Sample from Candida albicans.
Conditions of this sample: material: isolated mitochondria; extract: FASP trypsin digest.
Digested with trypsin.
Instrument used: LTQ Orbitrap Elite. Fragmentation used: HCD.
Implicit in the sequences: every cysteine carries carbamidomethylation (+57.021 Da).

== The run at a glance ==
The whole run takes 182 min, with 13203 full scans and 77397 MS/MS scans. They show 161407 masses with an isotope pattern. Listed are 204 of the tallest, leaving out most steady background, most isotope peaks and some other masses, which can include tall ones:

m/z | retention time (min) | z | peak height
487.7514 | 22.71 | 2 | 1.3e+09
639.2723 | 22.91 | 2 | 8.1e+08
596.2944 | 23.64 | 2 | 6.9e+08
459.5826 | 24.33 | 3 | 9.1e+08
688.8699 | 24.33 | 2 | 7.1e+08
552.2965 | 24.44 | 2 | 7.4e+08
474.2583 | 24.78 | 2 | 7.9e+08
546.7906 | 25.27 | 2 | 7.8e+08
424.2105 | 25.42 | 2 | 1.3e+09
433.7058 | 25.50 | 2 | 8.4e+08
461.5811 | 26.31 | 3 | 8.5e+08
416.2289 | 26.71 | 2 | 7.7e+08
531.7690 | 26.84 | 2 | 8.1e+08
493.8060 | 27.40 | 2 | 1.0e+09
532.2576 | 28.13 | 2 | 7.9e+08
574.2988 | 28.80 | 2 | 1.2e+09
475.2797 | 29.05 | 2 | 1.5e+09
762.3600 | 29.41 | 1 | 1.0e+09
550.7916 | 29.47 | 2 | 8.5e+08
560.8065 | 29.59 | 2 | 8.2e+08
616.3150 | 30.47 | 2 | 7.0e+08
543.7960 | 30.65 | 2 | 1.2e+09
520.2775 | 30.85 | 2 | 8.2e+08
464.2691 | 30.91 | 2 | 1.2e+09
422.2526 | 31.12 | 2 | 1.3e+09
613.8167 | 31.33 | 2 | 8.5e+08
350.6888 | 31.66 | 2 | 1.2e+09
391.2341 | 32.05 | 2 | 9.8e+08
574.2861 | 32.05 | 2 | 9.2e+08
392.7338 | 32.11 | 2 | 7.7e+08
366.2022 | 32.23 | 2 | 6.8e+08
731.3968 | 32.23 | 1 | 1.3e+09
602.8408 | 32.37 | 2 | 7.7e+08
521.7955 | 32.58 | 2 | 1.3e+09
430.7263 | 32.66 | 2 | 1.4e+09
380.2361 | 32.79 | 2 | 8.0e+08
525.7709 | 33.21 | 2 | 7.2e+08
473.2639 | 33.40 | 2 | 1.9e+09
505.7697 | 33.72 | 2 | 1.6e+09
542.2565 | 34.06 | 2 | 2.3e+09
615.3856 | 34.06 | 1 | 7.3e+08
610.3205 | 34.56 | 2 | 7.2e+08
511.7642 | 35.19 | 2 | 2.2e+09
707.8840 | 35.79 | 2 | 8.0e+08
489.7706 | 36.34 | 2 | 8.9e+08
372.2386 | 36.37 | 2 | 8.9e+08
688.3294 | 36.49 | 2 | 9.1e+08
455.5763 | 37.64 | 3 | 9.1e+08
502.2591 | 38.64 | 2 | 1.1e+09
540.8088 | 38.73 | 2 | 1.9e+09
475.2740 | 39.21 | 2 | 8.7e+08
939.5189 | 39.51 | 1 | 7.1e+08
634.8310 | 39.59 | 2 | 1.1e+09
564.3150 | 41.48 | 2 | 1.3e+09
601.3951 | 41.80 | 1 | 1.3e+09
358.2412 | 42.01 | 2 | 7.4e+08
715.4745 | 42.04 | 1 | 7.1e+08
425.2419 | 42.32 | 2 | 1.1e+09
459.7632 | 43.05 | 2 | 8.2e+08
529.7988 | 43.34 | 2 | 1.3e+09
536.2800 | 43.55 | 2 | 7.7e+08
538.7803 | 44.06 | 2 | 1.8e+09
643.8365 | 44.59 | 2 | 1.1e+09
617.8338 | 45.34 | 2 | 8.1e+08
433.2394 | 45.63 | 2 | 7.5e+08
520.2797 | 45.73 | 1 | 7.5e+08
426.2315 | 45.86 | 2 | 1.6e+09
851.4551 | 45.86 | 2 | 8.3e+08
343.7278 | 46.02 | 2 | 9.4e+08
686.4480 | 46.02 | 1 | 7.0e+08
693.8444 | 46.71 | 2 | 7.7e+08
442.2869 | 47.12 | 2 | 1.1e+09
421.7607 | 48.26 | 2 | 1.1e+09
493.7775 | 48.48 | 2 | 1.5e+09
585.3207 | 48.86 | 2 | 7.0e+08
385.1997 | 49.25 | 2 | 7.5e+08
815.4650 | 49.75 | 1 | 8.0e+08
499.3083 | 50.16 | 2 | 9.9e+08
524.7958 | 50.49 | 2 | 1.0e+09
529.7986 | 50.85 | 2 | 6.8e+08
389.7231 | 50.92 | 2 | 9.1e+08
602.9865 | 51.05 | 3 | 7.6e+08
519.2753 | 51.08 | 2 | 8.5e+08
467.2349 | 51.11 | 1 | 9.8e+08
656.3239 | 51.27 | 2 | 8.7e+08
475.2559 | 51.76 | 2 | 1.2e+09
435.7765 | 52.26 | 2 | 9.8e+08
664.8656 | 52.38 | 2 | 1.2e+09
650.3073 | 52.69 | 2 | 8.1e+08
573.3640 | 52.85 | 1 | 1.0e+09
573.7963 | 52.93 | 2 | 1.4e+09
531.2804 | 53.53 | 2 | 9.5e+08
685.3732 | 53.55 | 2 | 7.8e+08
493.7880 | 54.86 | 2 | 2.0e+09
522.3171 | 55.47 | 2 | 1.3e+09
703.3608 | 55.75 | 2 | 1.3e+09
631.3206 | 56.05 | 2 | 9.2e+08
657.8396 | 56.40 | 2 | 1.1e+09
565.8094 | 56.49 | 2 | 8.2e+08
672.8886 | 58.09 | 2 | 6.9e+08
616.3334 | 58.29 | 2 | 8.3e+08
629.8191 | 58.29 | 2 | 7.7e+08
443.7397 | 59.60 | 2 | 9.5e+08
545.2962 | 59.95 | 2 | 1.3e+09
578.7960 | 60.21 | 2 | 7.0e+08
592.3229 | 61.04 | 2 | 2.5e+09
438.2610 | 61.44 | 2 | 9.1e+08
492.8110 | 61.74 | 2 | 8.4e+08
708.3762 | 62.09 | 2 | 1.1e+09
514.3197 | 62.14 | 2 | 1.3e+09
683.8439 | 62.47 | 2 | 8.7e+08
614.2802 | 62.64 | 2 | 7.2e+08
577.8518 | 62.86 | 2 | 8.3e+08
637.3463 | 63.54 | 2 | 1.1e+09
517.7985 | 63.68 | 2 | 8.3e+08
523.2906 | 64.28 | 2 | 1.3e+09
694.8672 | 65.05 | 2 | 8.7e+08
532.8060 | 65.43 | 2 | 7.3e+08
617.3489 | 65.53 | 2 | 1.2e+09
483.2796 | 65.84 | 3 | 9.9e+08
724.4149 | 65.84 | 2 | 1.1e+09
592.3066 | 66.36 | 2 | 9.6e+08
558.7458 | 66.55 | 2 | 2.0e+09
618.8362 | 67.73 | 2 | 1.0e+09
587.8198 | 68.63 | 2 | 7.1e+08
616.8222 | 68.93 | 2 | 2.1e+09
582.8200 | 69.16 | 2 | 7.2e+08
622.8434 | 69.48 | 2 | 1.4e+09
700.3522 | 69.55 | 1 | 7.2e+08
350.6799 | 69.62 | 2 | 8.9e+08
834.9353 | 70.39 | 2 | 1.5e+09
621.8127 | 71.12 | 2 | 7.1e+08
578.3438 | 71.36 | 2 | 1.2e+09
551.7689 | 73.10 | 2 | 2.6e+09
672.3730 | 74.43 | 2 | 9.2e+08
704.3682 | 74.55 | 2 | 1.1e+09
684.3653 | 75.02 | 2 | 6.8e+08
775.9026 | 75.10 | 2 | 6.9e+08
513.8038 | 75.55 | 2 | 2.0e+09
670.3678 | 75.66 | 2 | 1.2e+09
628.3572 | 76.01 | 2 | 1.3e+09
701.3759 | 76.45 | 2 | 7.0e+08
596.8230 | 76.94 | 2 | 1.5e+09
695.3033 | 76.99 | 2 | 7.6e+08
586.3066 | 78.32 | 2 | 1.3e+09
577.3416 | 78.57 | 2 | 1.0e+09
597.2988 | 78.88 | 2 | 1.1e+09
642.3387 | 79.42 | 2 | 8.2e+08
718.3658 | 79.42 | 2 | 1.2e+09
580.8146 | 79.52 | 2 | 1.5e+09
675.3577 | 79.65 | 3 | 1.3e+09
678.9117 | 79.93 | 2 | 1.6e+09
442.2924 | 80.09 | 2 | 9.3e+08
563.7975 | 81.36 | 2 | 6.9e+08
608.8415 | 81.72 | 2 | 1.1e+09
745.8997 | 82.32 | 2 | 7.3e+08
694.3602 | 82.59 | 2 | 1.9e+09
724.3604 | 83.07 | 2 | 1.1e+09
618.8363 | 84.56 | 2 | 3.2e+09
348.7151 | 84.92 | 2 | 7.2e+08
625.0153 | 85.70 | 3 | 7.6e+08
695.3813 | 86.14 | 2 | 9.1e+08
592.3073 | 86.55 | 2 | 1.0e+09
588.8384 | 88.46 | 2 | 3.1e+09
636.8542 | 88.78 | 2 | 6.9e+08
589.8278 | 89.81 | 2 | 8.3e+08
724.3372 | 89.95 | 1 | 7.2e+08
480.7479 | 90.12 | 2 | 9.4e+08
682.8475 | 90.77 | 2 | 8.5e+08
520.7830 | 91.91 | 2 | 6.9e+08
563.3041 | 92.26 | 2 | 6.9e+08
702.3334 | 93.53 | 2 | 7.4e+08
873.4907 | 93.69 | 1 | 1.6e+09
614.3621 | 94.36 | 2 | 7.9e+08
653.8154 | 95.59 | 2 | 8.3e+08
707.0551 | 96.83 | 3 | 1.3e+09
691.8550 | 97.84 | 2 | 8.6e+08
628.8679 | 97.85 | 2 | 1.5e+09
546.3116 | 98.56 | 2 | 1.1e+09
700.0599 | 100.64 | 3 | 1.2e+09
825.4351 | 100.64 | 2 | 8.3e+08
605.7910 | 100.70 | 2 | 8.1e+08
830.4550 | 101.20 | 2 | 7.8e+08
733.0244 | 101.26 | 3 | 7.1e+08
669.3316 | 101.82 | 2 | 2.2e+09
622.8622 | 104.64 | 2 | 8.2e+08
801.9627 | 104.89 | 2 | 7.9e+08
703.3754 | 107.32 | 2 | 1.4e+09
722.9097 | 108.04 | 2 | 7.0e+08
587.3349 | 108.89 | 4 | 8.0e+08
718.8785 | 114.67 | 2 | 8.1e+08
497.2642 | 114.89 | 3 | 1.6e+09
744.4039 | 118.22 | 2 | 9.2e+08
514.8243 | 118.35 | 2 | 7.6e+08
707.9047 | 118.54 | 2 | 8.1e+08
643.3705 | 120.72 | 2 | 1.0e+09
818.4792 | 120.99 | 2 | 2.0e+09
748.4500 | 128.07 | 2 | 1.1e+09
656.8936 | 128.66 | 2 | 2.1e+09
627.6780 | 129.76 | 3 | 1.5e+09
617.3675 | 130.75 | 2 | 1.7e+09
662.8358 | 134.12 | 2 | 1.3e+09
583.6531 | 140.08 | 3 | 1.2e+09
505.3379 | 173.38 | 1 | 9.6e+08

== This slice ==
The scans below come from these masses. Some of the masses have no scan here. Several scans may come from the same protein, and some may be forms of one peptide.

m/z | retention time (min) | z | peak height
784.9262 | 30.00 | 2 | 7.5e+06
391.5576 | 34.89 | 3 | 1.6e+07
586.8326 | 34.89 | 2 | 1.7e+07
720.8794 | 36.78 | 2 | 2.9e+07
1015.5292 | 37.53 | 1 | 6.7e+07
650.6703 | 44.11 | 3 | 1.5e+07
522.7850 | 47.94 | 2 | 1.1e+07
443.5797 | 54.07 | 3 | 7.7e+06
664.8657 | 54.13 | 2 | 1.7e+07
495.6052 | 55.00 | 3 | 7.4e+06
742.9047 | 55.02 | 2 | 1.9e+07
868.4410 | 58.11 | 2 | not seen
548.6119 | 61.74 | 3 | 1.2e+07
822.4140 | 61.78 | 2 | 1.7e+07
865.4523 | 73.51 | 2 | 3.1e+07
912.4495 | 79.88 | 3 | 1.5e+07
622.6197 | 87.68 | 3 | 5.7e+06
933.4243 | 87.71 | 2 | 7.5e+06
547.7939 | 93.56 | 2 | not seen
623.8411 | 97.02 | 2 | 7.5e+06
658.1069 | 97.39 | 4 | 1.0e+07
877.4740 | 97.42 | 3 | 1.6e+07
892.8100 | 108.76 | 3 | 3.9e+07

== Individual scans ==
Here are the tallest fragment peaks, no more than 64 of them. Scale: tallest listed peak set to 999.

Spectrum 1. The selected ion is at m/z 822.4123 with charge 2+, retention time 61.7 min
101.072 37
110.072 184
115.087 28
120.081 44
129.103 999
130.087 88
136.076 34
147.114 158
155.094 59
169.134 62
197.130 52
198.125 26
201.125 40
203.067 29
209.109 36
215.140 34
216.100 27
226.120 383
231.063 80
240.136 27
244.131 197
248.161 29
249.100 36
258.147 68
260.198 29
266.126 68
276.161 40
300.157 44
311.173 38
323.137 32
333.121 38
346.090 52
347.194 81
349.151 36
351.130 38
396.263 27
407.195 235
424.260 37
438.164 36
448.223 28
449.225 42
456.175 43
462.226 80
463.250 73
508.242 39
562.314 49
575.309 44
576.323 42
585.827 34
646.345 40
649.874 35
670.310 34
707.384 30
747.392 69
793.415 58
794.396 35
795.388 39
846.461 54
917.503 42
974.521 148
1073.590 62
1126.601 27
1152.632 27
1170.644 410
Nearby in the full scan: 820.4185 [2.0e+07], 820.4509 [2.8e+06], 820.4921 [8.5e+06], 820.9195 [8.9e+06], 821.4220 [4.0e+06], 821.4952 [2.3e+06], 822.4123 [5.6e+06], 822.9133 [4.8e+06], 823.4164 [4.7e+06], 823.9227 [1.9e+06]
Proposed sequence: DDDKPVGGITALDAEK [confident, 99%]
Protein: Slk19p (KER1, Q5ADT0)
Peak assignments:
129.10,y1-18
1170.64,y12
147.11,y1
974.52,y10
130.09,y1-17
347.19,y3
462.23,y4
231.06,b2
747.39,y7
258.15,y2-18
1073.59,y11
346.09,b3
300.16,int(ALD)
575.31,y5
456.18,b4-18
917.50,y9
449.23,b9^2
646.35,y6
276.16,y2
311.17,int(PVGG)
424.26,int(PVGGI)
649.87,y13^2
585.83,y12^2
670.31,b6
707.38,y14^2
203.07,a2
1152.63,y12-18

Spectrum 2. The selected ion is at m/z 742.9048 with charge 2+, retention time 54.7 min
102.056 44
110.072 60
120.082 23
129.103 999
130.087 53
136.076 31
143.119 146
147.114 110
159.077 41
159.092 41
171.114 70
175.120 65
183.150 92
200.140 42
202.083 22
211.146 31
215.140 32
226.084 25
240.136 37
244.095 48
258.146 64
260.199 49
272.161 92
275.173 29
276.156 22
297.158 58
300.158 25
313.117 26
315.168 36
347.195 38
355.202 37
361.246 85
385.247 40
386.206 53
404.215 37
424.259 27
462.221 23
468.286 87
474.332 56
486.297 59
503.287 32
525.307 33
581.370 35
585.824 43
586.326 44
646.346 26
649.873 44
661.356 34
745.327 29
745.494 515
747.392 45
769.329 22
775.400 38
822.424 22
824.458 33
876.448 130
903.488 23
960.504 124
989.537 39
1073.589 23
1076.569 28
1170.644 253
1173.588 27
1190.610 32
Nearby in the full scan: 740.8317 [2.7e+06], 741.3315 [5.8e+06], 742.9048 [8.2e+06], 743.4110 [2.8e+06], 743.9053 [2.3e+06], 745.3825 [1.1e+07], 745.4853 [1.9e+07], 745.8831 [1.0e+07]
Proposed sequence: DAKPIGGVTALDAEK [confident, 99%]
Protein: Slk19p (KER1, Q5ADT0)
Peak assignments:
129.10,y1-18
1170.64,y12
960.50,y10
147.11,y1
272.16,int(VTA)
258.15,y2-18
297.16,b3-18
130.09,y1-17
747.39,y7
102.06,imm(E)
586.33,y12^2+i
649.87,y13^2
585.82,y12^2
159.08,a2
385.25,int(VTAL)
347.20,y3
315.17,b3
525.31,b5
424.26,int(PIGGV)
646.35,y6
300.16,int(ALD)
462.22,y4
1073.59,y11
903.49,y9
276.16,y2

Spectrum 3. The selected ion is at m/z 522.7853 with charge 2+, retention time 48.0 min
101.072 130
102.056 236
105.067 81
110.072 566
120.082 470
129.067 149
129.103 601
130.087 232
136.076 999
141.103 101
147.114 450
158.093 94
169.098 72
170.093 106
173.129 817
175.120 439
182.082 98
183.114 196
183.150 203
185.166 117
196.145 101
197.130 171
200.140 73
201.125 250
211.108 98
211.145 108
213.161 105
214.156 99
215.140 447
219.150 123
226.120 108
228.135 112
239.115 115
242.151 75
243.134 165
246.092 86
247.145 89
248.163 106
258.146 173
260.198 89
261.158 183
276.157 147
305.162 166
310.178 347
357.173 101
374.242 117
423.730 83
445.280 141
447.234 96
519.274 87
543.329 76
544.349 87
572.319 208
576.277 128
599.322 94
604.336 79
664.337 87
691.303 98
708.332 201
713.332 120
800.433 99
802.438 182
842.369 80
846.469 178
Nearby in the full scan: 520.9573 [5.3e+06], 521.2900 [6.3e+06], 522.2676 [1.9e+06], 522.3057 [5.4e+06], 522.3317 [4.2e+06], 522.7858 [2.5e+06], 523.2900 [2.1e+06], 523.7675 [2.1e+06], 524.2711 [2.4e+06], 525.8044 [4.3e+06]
Proposed sequence: LEEEVANLK [confident, 99%]
Protein: Slk19p (KER1, Q5ADT0)
Peak assignments:
129.10,y1-18
147.11,y1
215.14,a2
102.06,imm(E)
130.09,y1-17
802.44,y7
243.13,b2
445.28,y4
374.24,y3
260.20,y2
544.35,y5

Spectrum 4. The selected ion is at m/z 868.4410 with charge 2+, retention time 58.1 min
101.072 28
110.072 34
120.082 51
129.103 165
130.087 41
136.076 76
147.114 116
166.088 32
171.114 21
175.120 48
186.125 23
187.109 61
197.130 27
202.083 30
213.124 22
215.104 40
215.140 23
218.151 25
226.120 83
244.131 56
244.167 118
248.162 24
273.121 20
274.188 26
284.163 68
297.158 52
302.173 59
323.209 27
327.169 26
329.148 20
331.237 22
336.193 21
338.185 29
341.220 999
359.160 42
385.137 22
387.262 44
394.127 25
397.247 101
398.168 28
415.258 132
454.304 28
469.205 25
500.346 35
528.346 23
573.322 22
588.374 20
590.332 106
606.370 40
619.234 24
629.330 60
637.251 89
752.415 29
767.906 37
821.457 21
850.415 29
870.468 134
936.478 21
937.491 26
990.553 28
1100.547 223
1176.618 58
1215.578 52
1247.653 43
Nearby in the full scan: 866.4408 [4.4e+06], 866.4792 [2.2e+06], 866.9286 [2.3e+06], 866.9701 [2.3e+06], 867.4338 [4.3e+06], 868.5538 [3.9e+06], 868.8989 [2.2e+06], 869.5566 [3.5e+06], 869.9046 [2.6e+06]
Proposed sequence: DVNSAAGETTAETGVIAK isolated at M+2 [fairly confident, 90%]
Protein: Slk19p (KER1, Q5ADT0)
Peak assignments:
129.10,y1-18
147.11,y1
187.11,a2
1176.62,y12
1247.65,y13
130.09,y1-17
215.10,b2
990.55,y10
398.17,b4-18
469.21,b5-18
218.15,y2
331.24,y3
329.15,b3
588.37,y6

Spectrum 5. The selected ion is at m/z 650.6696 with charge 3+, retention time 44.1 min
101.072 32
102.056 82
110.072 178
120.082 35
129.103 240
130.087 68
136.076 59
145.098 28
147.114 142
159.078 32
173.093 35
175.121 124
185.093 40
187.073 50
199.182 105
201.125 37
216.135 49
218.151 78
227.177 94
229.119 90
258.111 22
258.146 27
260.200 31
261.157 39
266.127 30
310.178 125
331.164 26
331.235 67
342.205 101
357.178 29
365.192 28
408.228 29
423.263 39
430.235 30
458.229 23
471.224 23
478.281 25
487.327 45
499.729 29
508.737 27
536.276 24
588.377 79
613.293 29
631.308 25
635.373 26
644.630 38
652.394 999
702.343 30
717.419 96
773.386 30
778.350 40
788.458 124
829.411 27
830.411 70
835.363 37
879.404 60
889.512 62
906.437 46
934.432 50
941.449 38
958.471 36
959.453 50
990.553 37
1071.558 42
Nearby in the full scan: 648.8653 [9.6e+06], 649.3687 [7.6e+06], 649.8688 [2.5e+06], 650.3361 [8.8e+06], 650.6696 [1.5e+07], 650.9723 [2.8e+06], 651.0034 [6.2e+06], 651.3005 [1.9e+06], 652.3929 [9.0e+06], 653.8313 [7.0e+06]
Proposed sequence: SKDVNSAAGETTAETGVIAK isolated at M+1 [confident, 99%]
Protein: Slk19p (KER1, Q5ADT0)
Peak assignments:
129.10,y1-18
147.11,y1
788.46,y8
717.42,y7
102.06,imm(E)
588.38,y6
218.15,y2
830.41,b9
130.09,y1-17
331.24,y3
889.51,y9
959.45,b10
216.14,b2
487.33,y5
941.45,b10-18
201.13,y2-17
990.55,y10
702.34,b7
773.39,b8
430.24,b4
613.29,b6-18
258.15,int(TGV)
331.16,b3
631.31,b6
471.22,b10-18^2
258.11,int(AGE)

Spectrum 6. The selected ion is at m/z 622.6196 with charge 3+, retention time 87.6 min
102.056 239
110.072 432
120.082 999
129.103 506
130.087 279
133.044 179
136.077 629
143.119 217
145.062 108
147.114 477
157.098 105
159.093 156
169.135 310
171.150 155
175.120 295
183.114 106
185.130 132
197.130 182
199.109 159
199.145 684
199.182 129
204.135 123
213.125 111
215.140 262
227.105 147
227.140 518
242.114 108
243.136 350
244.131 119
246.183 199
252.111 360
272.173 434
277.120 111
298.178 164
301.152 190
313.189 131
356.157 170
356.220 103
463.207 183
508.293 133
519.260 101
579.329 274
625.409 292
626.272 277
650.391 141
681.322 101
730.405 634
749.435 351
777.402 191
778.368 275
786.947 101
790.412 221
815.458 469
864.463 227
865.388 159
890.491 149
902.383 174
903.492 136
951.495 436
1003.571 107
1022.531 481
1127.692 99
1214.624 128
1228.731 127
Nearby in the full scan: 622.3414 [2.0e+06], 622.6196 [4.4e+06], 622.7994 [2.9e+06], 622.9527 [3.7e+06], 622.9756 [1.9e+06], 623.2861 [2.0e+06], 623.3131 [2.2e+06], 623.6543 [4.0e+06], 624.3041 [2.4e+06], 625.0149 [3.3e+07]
Proposed sequence: HNPNYFEVSPEEFEK [confident, 99%]
Protein: Slk19p (KER1, Q5ADT0)
Peak assignments:
120.08,imm(F)
136.08,imm(Y)
129.10,y1-18
147.11,y1
110.07,imm(H)
252.11,b2
130.09,y1-17
626.27,b5
778.37,y6
102.06,imm(E)
463.21,b4
902.38,b7

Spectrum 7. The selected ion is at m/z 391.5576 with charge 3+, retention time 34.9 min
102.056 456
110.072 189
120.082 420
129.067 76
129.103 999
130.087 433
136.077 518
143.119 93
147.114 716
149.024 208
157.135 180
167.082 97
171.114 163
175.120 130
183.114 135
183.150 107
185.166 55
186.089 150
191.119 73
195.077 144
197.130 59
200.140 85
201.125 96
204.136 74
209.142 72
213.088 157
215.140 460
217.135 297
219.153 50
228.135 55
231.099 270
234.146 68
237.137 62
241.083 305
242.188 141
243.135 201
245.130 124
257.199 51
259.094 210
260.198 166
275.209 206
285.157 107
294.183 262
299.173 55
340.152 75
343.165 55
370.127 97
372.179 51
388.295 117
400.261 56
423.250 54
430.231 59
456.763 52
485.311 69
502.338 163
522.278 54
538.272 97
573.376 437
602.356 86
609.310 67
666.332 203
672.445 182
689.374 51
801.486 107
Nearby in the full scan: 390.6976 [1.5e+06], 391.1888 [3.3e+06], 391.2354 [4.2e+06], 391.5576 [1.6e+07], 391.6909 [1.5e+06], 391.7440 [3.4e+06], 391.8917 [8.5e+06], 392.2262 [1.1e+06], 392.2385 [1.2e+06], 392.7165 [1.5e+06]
Compared with scan 3, this peptide measures about 128.09 Da heavier. The peaks in common include scan 3's b2 and y1. Shifted by that mass: scan 3's y2 to 388.30 (y3 here), y3 to 502.34 (y4 here), y4 to 573.38 (y5 here), y5 to 672.45 (y6 here).
Proposed sequence: LEEEVANLKK [confident, 99%]
Protein: Slk19p (KER1, Q5ADT0)
Peak assignments:
129.10,y1-18
147.11,y1
215.14,a2
102.06,imm(E)
573.38,y5
130.09,y1-17
275.21,y2
243.14,b2
672.45,y6
502.34,y4
388.30,y3
285.16,int(VAN)
801.49,y7
485.31,y4-17
299.17,int(ANL)
456.76,y8-18^2
257.20,y2-18
372.18,b3

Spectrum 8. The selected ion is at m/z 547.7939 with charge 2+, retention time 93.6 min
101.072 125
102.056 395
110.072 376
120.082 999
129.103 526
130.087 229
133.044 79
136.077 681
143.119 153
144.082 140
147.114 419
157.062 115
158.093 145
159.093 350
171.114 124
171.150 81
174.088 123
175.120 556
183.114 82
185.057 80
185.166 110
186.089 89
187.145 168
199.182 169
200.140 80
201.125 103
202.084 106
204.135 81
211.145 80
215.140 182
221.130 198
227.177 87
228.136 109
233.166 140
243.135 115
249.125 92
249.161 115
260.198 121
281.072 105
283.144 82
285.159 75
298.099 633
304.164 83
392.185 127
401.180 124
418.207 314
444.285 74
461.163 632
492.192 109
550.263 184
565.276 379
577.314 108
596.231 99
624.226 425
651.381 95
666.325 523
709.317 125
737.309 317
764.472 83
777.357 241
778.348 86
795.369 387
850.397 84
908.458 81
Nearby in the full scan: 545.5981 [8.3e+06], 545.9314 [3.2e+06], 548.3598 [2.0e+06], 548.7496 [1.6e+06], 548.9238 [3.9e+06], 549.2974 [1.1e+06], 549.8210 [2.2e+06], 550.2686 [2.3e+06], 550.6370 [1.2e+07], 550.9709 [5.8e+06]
Proposed sequence: NSELYDLIK [fairly confident, 90%]
Protein: Glycolipid 2-alpha-mannosyltransferase 2 (MNT2, P46592)
Peak assignments:
136.08,imm(Y)
129.10,y1-18
147.11,y1
102.06,imm(E)
130.09,y1-17
174.09,a2
260.20,y2
202.08,b2
651.38,y5
185.06,b2-17

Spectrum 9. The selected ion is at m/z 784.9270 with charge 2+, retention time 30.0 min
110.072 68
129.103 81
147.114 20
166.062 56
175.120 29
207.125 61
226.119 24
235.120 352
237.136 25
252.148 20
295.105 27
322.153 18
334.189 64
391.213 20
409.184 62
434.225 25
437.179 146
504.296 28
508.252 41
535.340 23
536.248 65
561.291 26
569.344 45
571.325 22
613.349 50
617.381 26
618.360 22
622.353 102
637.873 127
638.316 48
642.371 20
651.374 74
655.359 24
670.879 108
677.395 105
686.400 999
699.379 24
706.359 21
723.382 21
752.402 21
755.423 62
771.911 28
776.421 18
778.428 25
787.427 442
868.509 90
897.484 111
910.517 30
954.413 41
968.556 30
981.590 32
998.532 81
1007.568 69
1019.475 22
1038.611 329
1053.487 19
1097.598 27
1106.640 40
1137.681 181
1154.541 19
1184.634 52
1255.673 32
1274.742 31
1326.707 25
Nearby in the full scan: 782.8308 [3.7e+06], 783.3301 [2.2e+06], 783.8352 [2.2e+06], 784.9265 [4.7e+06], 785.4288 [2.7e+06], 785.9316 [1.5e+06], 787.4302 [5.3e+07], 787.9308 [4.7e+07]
Proposed sequence: KNAASVTPTPVEAQR [fairly confident, 90%]
Protein: Slk19p (KER1, Q5ADT0)
Peak assignments:
897.48,y8
998.53,y9
1184.63,y11
1255.67,y12
175.12,y1
1097.60,y10
1326.71,y13
226.12,b2-17
699.38,y6
571.33,b6
752.40,b8-17
776.42,parent-17^2

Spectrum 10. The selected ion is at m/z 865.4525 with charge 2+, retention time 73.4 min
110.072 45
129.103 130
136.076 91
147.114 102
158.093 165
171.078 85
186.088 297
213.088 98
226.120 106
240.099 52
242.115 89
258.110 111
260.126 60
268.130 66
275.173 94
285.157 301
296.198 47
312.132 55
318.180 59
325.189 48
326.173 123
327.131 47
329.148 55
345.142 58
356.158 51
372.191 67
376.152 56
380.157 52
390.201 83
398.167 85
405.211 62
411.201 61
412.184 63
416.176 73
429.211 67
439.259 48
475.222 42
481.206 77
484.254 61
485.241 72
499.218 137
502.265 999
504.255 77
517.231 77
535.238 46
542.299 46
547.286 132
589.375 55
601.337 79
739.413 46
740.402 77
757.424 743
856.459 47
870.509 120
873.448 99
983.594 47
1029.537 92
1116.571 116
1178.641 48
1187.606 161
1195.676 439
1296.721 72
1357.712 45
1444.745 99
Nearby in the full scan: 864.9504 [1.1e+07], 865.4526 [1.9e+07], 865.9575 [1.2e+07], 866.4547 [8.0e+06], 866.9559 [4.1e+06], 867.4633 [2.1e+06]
Proposed sequence: NAVSGIASGVSNAVPSGNK isolated at M+1 [confident, 99%]
Protein: Slk19p (KER1, Q5ADT0)
Peak assignments:
502.27,y5
285.16,b3
186.09,b2
158.09,a2
1187.61,y13
129.10,y1-18
1116.57,y12
147.11,y1
873.45,y9
1444.75,y16
1029.54,y11
242.12,int(PSG)
601.34,y6
485.24,y5-17
372.19,b4
429.21,b5
268.13,b3-17
412.18,b5-17
405.21,y4
484.25,y5-18
411.20,b5-18
318.18,y3
356.16,int(PSGN)
856.46,b10
542.30,b6
1357.71,y15

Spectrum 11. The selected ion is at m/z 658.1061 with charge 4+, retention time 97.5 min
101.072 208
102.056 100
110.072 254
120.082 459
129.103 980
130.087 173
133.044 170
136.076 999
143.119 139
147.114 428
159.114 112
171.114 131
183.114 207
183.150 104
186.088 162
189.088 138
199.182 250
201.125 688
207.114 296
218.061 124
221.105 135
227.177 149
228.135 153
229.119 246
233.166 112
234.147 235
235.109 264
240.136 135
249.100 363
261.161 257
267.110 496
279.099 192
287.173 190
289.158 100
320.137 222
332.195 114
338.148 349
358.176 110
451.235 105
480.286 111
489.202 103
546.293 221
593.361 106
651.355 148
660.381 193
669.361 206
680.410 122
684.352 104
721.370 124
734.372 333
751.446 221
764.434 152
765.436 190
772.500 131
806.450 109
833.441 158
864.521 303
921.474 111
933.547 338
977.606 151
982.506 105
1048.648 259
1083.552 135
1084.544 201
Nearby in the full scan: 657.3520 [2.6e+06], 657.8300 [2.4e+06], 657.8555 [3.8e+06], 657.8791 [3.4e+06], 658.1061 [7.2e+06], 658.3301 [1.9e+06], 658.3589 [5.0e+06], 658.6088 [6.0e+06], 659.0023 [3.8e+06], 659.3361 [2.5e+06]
Proposed sequence: DTKPIGGINANDIEEKPSVGIFVSK isolated at M+1 [fairly confident, 85%]; or other [doubtful, 15%]
Protein: Slk19p (KER1, Q5ADT0)
Peak assignments:
129.10,y1-18
120.08,imm(F)
147.11,y1
933.55,y9
234.15,y2
669.36,b7
765.44,b8-18+i
130.09,y1-17
764.43,b8-18
651.36,b7-18
189.09,a2
480.29,y4
102.06,imm(E)

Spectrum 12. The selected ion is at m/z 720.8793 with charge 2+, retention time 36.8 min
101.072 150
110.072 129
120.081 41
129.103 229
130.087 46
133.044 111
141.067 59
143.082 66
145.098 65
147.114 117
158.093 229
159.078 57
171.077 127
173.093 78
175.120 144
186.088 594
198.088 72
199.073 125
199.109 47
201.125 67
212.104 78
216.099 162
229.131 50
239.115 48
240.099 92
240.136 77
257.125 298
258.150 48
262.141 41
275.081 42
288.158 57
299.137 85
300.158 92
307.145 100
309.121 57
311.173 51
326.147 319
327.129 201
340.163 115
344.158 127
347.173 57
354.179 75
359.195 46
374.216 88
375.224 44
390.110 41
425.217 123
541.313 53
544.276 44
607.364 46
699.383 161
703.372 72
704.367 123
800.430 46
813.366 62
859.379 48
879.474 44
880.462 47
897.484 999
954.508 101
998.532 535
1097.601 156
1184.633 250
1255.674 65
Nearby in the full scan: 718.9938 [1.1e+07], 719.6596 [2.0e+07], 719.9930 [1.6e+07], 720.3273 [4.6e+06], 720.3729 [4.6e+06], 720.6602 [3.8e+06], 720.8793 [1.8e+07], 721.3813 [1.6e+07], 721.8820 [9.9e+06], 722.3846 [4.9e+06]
Compared with scan 9, this peptide measures about 128.10 Da lighter. Shared peaks include that scan's y1, y6, y8, y9, y10, y11 and y12.
Proposed sequence: NAASVTPTPVEAQR [confident, 99%]
Protein: Slk19p (KER1, Q5ADT0)
Peak assignments:
897.48,y8
186.09,b2
998.53,y9
326.15,b4-18
257.13,b3
1184.63,y11
158.09,a2
327.13,b4-17
699.38,y6
1097.60,y10
101.07,imm(Q)
175.12,y1
344.16,b4
425.22,b5-18
240.10,b3-17
300.16,int(TPT)
374.22,y3
201.13,int(VT)
143.08,int(AA)
1255.67,y12
141.07,int(AS-18)
159.08,int(AS)
288.16,int(SVT)
229.13,a3
239.12,b3-18
199.11,int(TP)
880.46,y8-17
800.43,y7
359.20,int(ASVT)
544.28,b6
879.47,y8-18

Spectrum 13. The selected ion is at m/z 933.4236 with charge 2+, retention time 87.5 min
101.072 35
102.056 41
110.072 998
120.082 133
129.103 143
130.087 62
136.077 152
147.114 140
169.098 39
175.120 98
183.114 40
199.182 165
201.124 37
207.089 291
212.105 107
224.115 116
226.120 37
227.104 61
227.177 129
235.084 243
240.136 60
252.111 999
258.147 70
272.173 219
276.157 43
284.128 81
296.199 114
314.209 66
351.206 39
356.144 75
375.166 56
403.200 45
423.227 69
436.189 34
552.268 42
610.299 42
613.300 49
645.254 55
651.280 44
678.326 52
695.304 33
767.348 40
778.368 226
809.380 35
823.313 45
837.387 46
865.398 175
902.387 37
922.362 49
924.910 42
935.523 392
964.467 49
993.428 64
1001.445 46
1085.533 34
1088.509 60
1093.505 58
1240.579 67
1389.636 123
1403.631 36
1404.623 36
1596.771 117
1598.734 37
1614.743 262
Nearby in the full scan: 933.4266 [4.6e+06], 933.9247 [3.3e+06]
The same neutral mass as scan 6, at another charge and at about the same time. Recurring here: that scan's b2, b7, y1 and y6.
Proposed sequence: HNPNYFEVSPEEFEK [confident, 99%]
Protein: Slk19p (KER1, Q5ADT0)
Peak assignments:
252.11,b2
110.07,imm(H)
1614.74,y13
235.08,b2-17
778.37,y6
865.40,y7
136.08,imm(Y)
129.10,y1-18
147.11,y1
120.08,imm(F)
224.12,a2
212.11,int(NP)
356.14,int(PEE)
258.15,y2-18
423.23,y3
1240.58,y10
130.09,y1-17
227.10,int(PE)
1093.51,y9
375.17,int(PNY)
964.47,y8
1001.45,b8
651.28,int(PNYFE)
276.16,y2
924.91,parent-17^2
552.27,y4
102.06,imm(E)
902.39,b7
1404.62,y11+i
1403.63,y11
Probably co-isolated: IISYPADIAVEEECEK, charge 2, m/z 933.45; its peaks: b2 227.18, b3 314.21, y3 436.19, y6 823.31, y8 993.43, y12 1389.64

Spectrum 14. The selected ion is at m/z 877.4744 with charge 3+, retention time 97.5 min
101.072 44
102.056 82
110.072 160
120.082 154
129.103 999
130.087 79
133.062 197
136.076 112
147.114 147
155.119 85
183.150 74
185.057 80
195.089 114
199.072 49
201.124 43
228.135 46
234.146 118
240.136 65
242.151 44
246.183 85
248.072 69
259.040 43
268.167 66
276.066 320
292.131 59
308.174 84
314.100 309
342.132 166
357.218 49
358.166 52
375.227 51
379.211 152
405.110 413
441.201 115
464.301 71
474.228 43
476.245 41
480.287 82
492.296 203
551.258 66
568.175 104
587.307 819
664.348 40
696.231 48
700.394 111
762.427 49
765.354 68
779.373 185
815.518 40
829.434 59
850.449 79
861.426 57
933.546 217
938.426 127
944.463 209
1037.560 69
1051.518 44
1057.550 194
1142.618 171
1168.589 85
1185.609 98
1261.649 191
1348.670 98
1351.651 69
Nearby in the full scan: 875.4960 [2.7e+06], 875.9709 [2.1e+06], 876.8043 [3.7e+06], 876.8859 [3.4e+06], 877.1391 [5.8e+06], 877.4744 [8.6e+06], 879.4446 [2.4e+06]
Proposed sequence: DTKPIGGINANDIEEKPSVGIFVSK isolated at M+2 [fairly confident, 90%]
Protein: Slk19p (KER1, Q5ADT0)
Peak assignments:
129.10,y1-18
933.55,y9
1142.62,y22^2
120.08,imm(F)
147.11,y1
234.15,y2
480.29,y4
102.06,imm(E)
130.09,y1-17
1037.56,y20^2
199.07,b2-18

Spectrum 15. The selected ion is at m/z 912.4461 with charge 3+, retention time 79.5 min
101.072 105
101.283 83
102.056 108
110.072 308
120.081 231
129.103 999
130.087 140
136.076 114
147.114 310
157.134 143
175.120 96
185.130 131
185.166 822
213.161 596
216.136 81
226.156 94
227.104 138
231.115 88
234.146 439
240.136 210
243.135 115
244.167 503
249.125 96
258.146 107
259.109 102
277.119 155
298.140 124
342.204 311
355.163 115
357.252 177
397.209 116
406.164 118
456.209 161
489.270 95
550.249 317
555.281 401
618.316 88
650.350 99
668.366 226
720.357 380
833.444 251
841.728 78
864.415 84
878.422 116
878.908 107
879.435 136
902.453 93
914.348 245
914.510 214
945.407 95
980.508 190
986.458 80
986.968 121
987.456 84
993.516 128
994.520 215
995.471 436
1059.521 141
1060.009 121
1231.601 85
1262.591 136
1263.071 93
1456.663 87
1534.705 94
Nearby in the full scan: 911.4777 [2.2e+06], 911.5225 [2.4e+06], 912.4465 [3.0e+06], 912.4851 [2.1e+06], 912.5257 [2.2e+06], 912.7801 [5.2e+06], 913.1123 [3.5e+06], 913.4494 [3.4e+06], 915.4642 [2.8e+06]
Proposed sequence: VIEFEKPEQTSSEGGHFLGISNDSK [confident, 99%]
Protein: Slk19p (KER1, Q5ADT0)
Peak assignments:
129.10,y1-18
185.17,a2
213.16,b2
234.15,y2
995.47,y19^2
720.36,y7
550.25,y5
342.20,b3
147.11,y1
110.07,imm(H)
833.44,y8
120.08,imm(F)
240.14,int(EK-18)
980.51,y9
456.21,int(PEQT)
277.12,int(EF)
1059.52,y20^2
130.09,y1-17
227.10,int(PE)
986.97,y19-17^2
406.16,int(EFE)
878.42,b16^2
243.14,int(IE)
355.16,int(PEQ)
102.06,imm(E)
258.15,int(EK)
101.07,imm(Q)
259.11,int(EF-18)
249.13,int(EF-28)
489.27,b4
1534.71,y15
226.16,int(KP)
618.32,b5
1231.60,y12
216.14,y2-18
986.46,y19-18^2
841.73,y23^3

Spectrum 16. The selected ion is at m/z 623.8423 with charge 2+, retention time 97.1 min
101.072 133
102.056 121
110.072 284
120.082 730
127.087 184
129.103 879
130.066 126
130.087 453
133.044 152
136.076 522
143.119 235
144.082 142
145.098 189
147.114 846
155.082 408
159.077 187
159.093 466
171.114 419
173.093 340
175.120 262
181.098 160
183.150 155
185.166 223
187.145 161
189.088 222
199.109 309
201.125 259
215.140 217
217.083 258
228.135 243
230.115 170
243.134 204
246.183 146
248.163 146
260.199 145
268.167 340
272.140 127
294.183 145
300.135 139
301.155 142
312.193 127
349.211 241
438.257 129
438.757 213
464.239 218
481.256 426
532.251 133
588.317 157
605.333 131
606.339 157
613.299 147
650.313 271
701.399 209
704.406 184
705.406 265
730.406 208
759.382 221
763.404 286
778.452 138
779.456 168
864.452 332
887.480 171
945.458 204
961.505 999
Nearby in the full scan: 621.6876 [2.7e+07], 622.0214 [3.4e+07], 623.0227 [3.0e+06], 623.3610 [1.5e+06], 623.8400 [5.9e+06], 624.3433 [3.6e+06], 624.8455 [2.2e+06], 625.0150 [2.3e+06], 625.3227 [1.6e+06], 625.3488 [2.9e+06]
Proposed sequence: ATIPTLWDTTK [confident, 99%]
Protein: Glycolipid 2-alpha-mannosyltransferase 2 (MNT2, P46592)
Peak assignments:
961.51,y8
129.10,y1-18
147.11,y1
159.09,imm(W)
130.09,y1-17
481.26,y8^2
155.08,b2-18
173.09,b2
268.17,b3-18
864.45,y7
763.40,y6
650.31,y5
349.21,y3
464.24,y4
145.10,a2
588.32,y10^2
613.30,int(PTLWD)
248.16,y2
294.18,int(TIP-18)
312.19,int(TIP)

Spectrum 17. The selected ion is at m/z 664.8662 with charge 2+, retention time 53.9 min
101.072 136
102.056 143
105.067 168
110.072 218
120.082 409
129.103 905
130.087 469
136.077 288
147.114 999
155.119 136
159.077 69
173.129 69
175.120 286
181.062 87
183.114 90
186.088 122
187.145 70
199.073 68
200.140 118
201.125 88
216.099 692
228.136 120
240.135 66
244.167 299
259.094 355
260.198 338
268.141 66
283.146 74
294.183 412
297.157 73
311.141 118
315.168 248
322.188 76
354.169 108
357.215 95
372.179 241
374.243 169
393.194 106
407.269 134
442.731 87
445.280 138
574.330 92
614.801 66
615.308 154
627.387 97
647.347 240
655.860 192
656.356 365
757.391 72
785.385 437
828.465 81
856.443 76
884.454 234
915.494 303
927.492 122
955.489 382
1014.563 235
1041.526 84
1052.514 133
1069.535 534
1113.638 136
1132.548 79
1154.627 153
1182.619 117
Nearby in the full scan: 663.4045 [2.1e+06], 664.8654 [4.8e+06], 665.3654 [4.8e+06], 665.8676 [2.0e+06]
Relative to scan 3, this peptide measures about 284.16 Da heavier. Shared peaks include scan 3's y1, y2, y3 and y4.
Proposed sequence: QRLEEEVANLK [confident, 99%]
Protein: Slk19p (KER1, Q5ADT0)
Peak assignments:
147.11,y1
129.10,y1-18
1069.54,b9
130.09,y1-17
785.39,b6
955.49,b8
656.36,parent-17^2
260.20,y2
372.18,int(LEE)
884.45,b7
655.86,parent-18^2
374.24,y3
1154.63,a10
102.06,imm(E)
445.28,y4
101.07,a1
1052.51,b9-17
927.49,a8
1182.62,b10
354.17,int(LEE-18)
393.19,b6^2
357.22,y3-17
442.73,b7^2
757.39,a6
268.14,b2-17

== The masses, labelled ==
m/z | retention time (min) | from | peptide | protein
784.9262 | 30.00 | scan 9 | KNAASVTPTPVEAQR | KER1
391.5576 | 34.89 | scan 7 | LEEEVANLKK | KER1
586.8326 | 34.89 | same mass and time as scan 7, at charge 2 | LEEEVANLKK | KER1
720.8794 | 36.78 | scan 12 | NAASVTPTPVEAQR | KER1
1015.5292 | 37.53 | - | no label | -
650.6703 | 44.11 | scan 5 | SKDVNSAAGETTAETGVIAK isolated at M+1 | KER1
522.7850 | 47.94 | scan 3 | LEEEVANLK | KER1
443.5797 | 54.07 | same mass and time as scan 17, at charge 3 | QRLEEEVANLK | KER1
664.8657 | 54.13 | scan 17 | QRLEEEVANLK | KER1
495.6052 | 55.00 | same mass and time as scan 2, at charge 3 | DAKPIGGVTALDAEK | KER1
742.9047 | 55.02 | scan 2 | DAKPIGGVTALDAEK | KER1
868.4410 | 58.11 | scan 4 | DVNSAAGETTAETGVIAK isolated at M+2 | KER1
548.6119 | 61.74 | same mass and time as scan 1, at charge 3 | DDDKPVGGITALDAEK | KER1
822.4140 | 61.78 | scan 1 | DDDKPVGGITALDAEK | KER1
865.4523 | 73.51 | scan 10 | NAVSGIASGVSNAVPSGNK isolated at M+1 | KER1
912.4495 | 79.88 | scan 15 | VIEFEKPEQTSSEGGHFLGISNDSK | KER1
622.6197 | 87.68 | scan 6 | HNPNYFEVSPEEFEK | KER1
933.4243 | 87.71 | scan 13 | HNPNYFEVSPEEFEK | KER1
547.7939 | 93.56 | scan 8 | NSELYDLIK | MNT2
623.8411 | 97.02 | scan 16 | ATIPTLWDTTK | MNT2
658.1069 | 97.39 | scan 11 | DTKPIGGINANDIEEKPSVGIFVSK isolated at M+1 | KER1
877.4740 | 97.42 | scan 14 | DTKPIGGINANDIEEKPSVGIFVSK isolated at M+2 | KER1
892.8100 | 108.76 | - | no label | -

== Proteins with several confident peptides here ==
- Scans 1, 2, 3, 4, 5, 6, 7, 9, 10, 11, 12, 13, 14, 15 and 17: 13 peptides of Slk19p (KER1, Q5ADT0). These scans cover residues 787-798, 839-863, 937-955, 1010-1024, 1045-1080, 1087-1101, 1108-1132 and 1167-1181 of its 1197 residues.
- Scans 8 and 16: 2 peptides of Glycolipid 2-alpha-mannosyltransferase 2 (MNT2, P46592). These scans cover residues 150-158 and 302-312 of its 461 residues.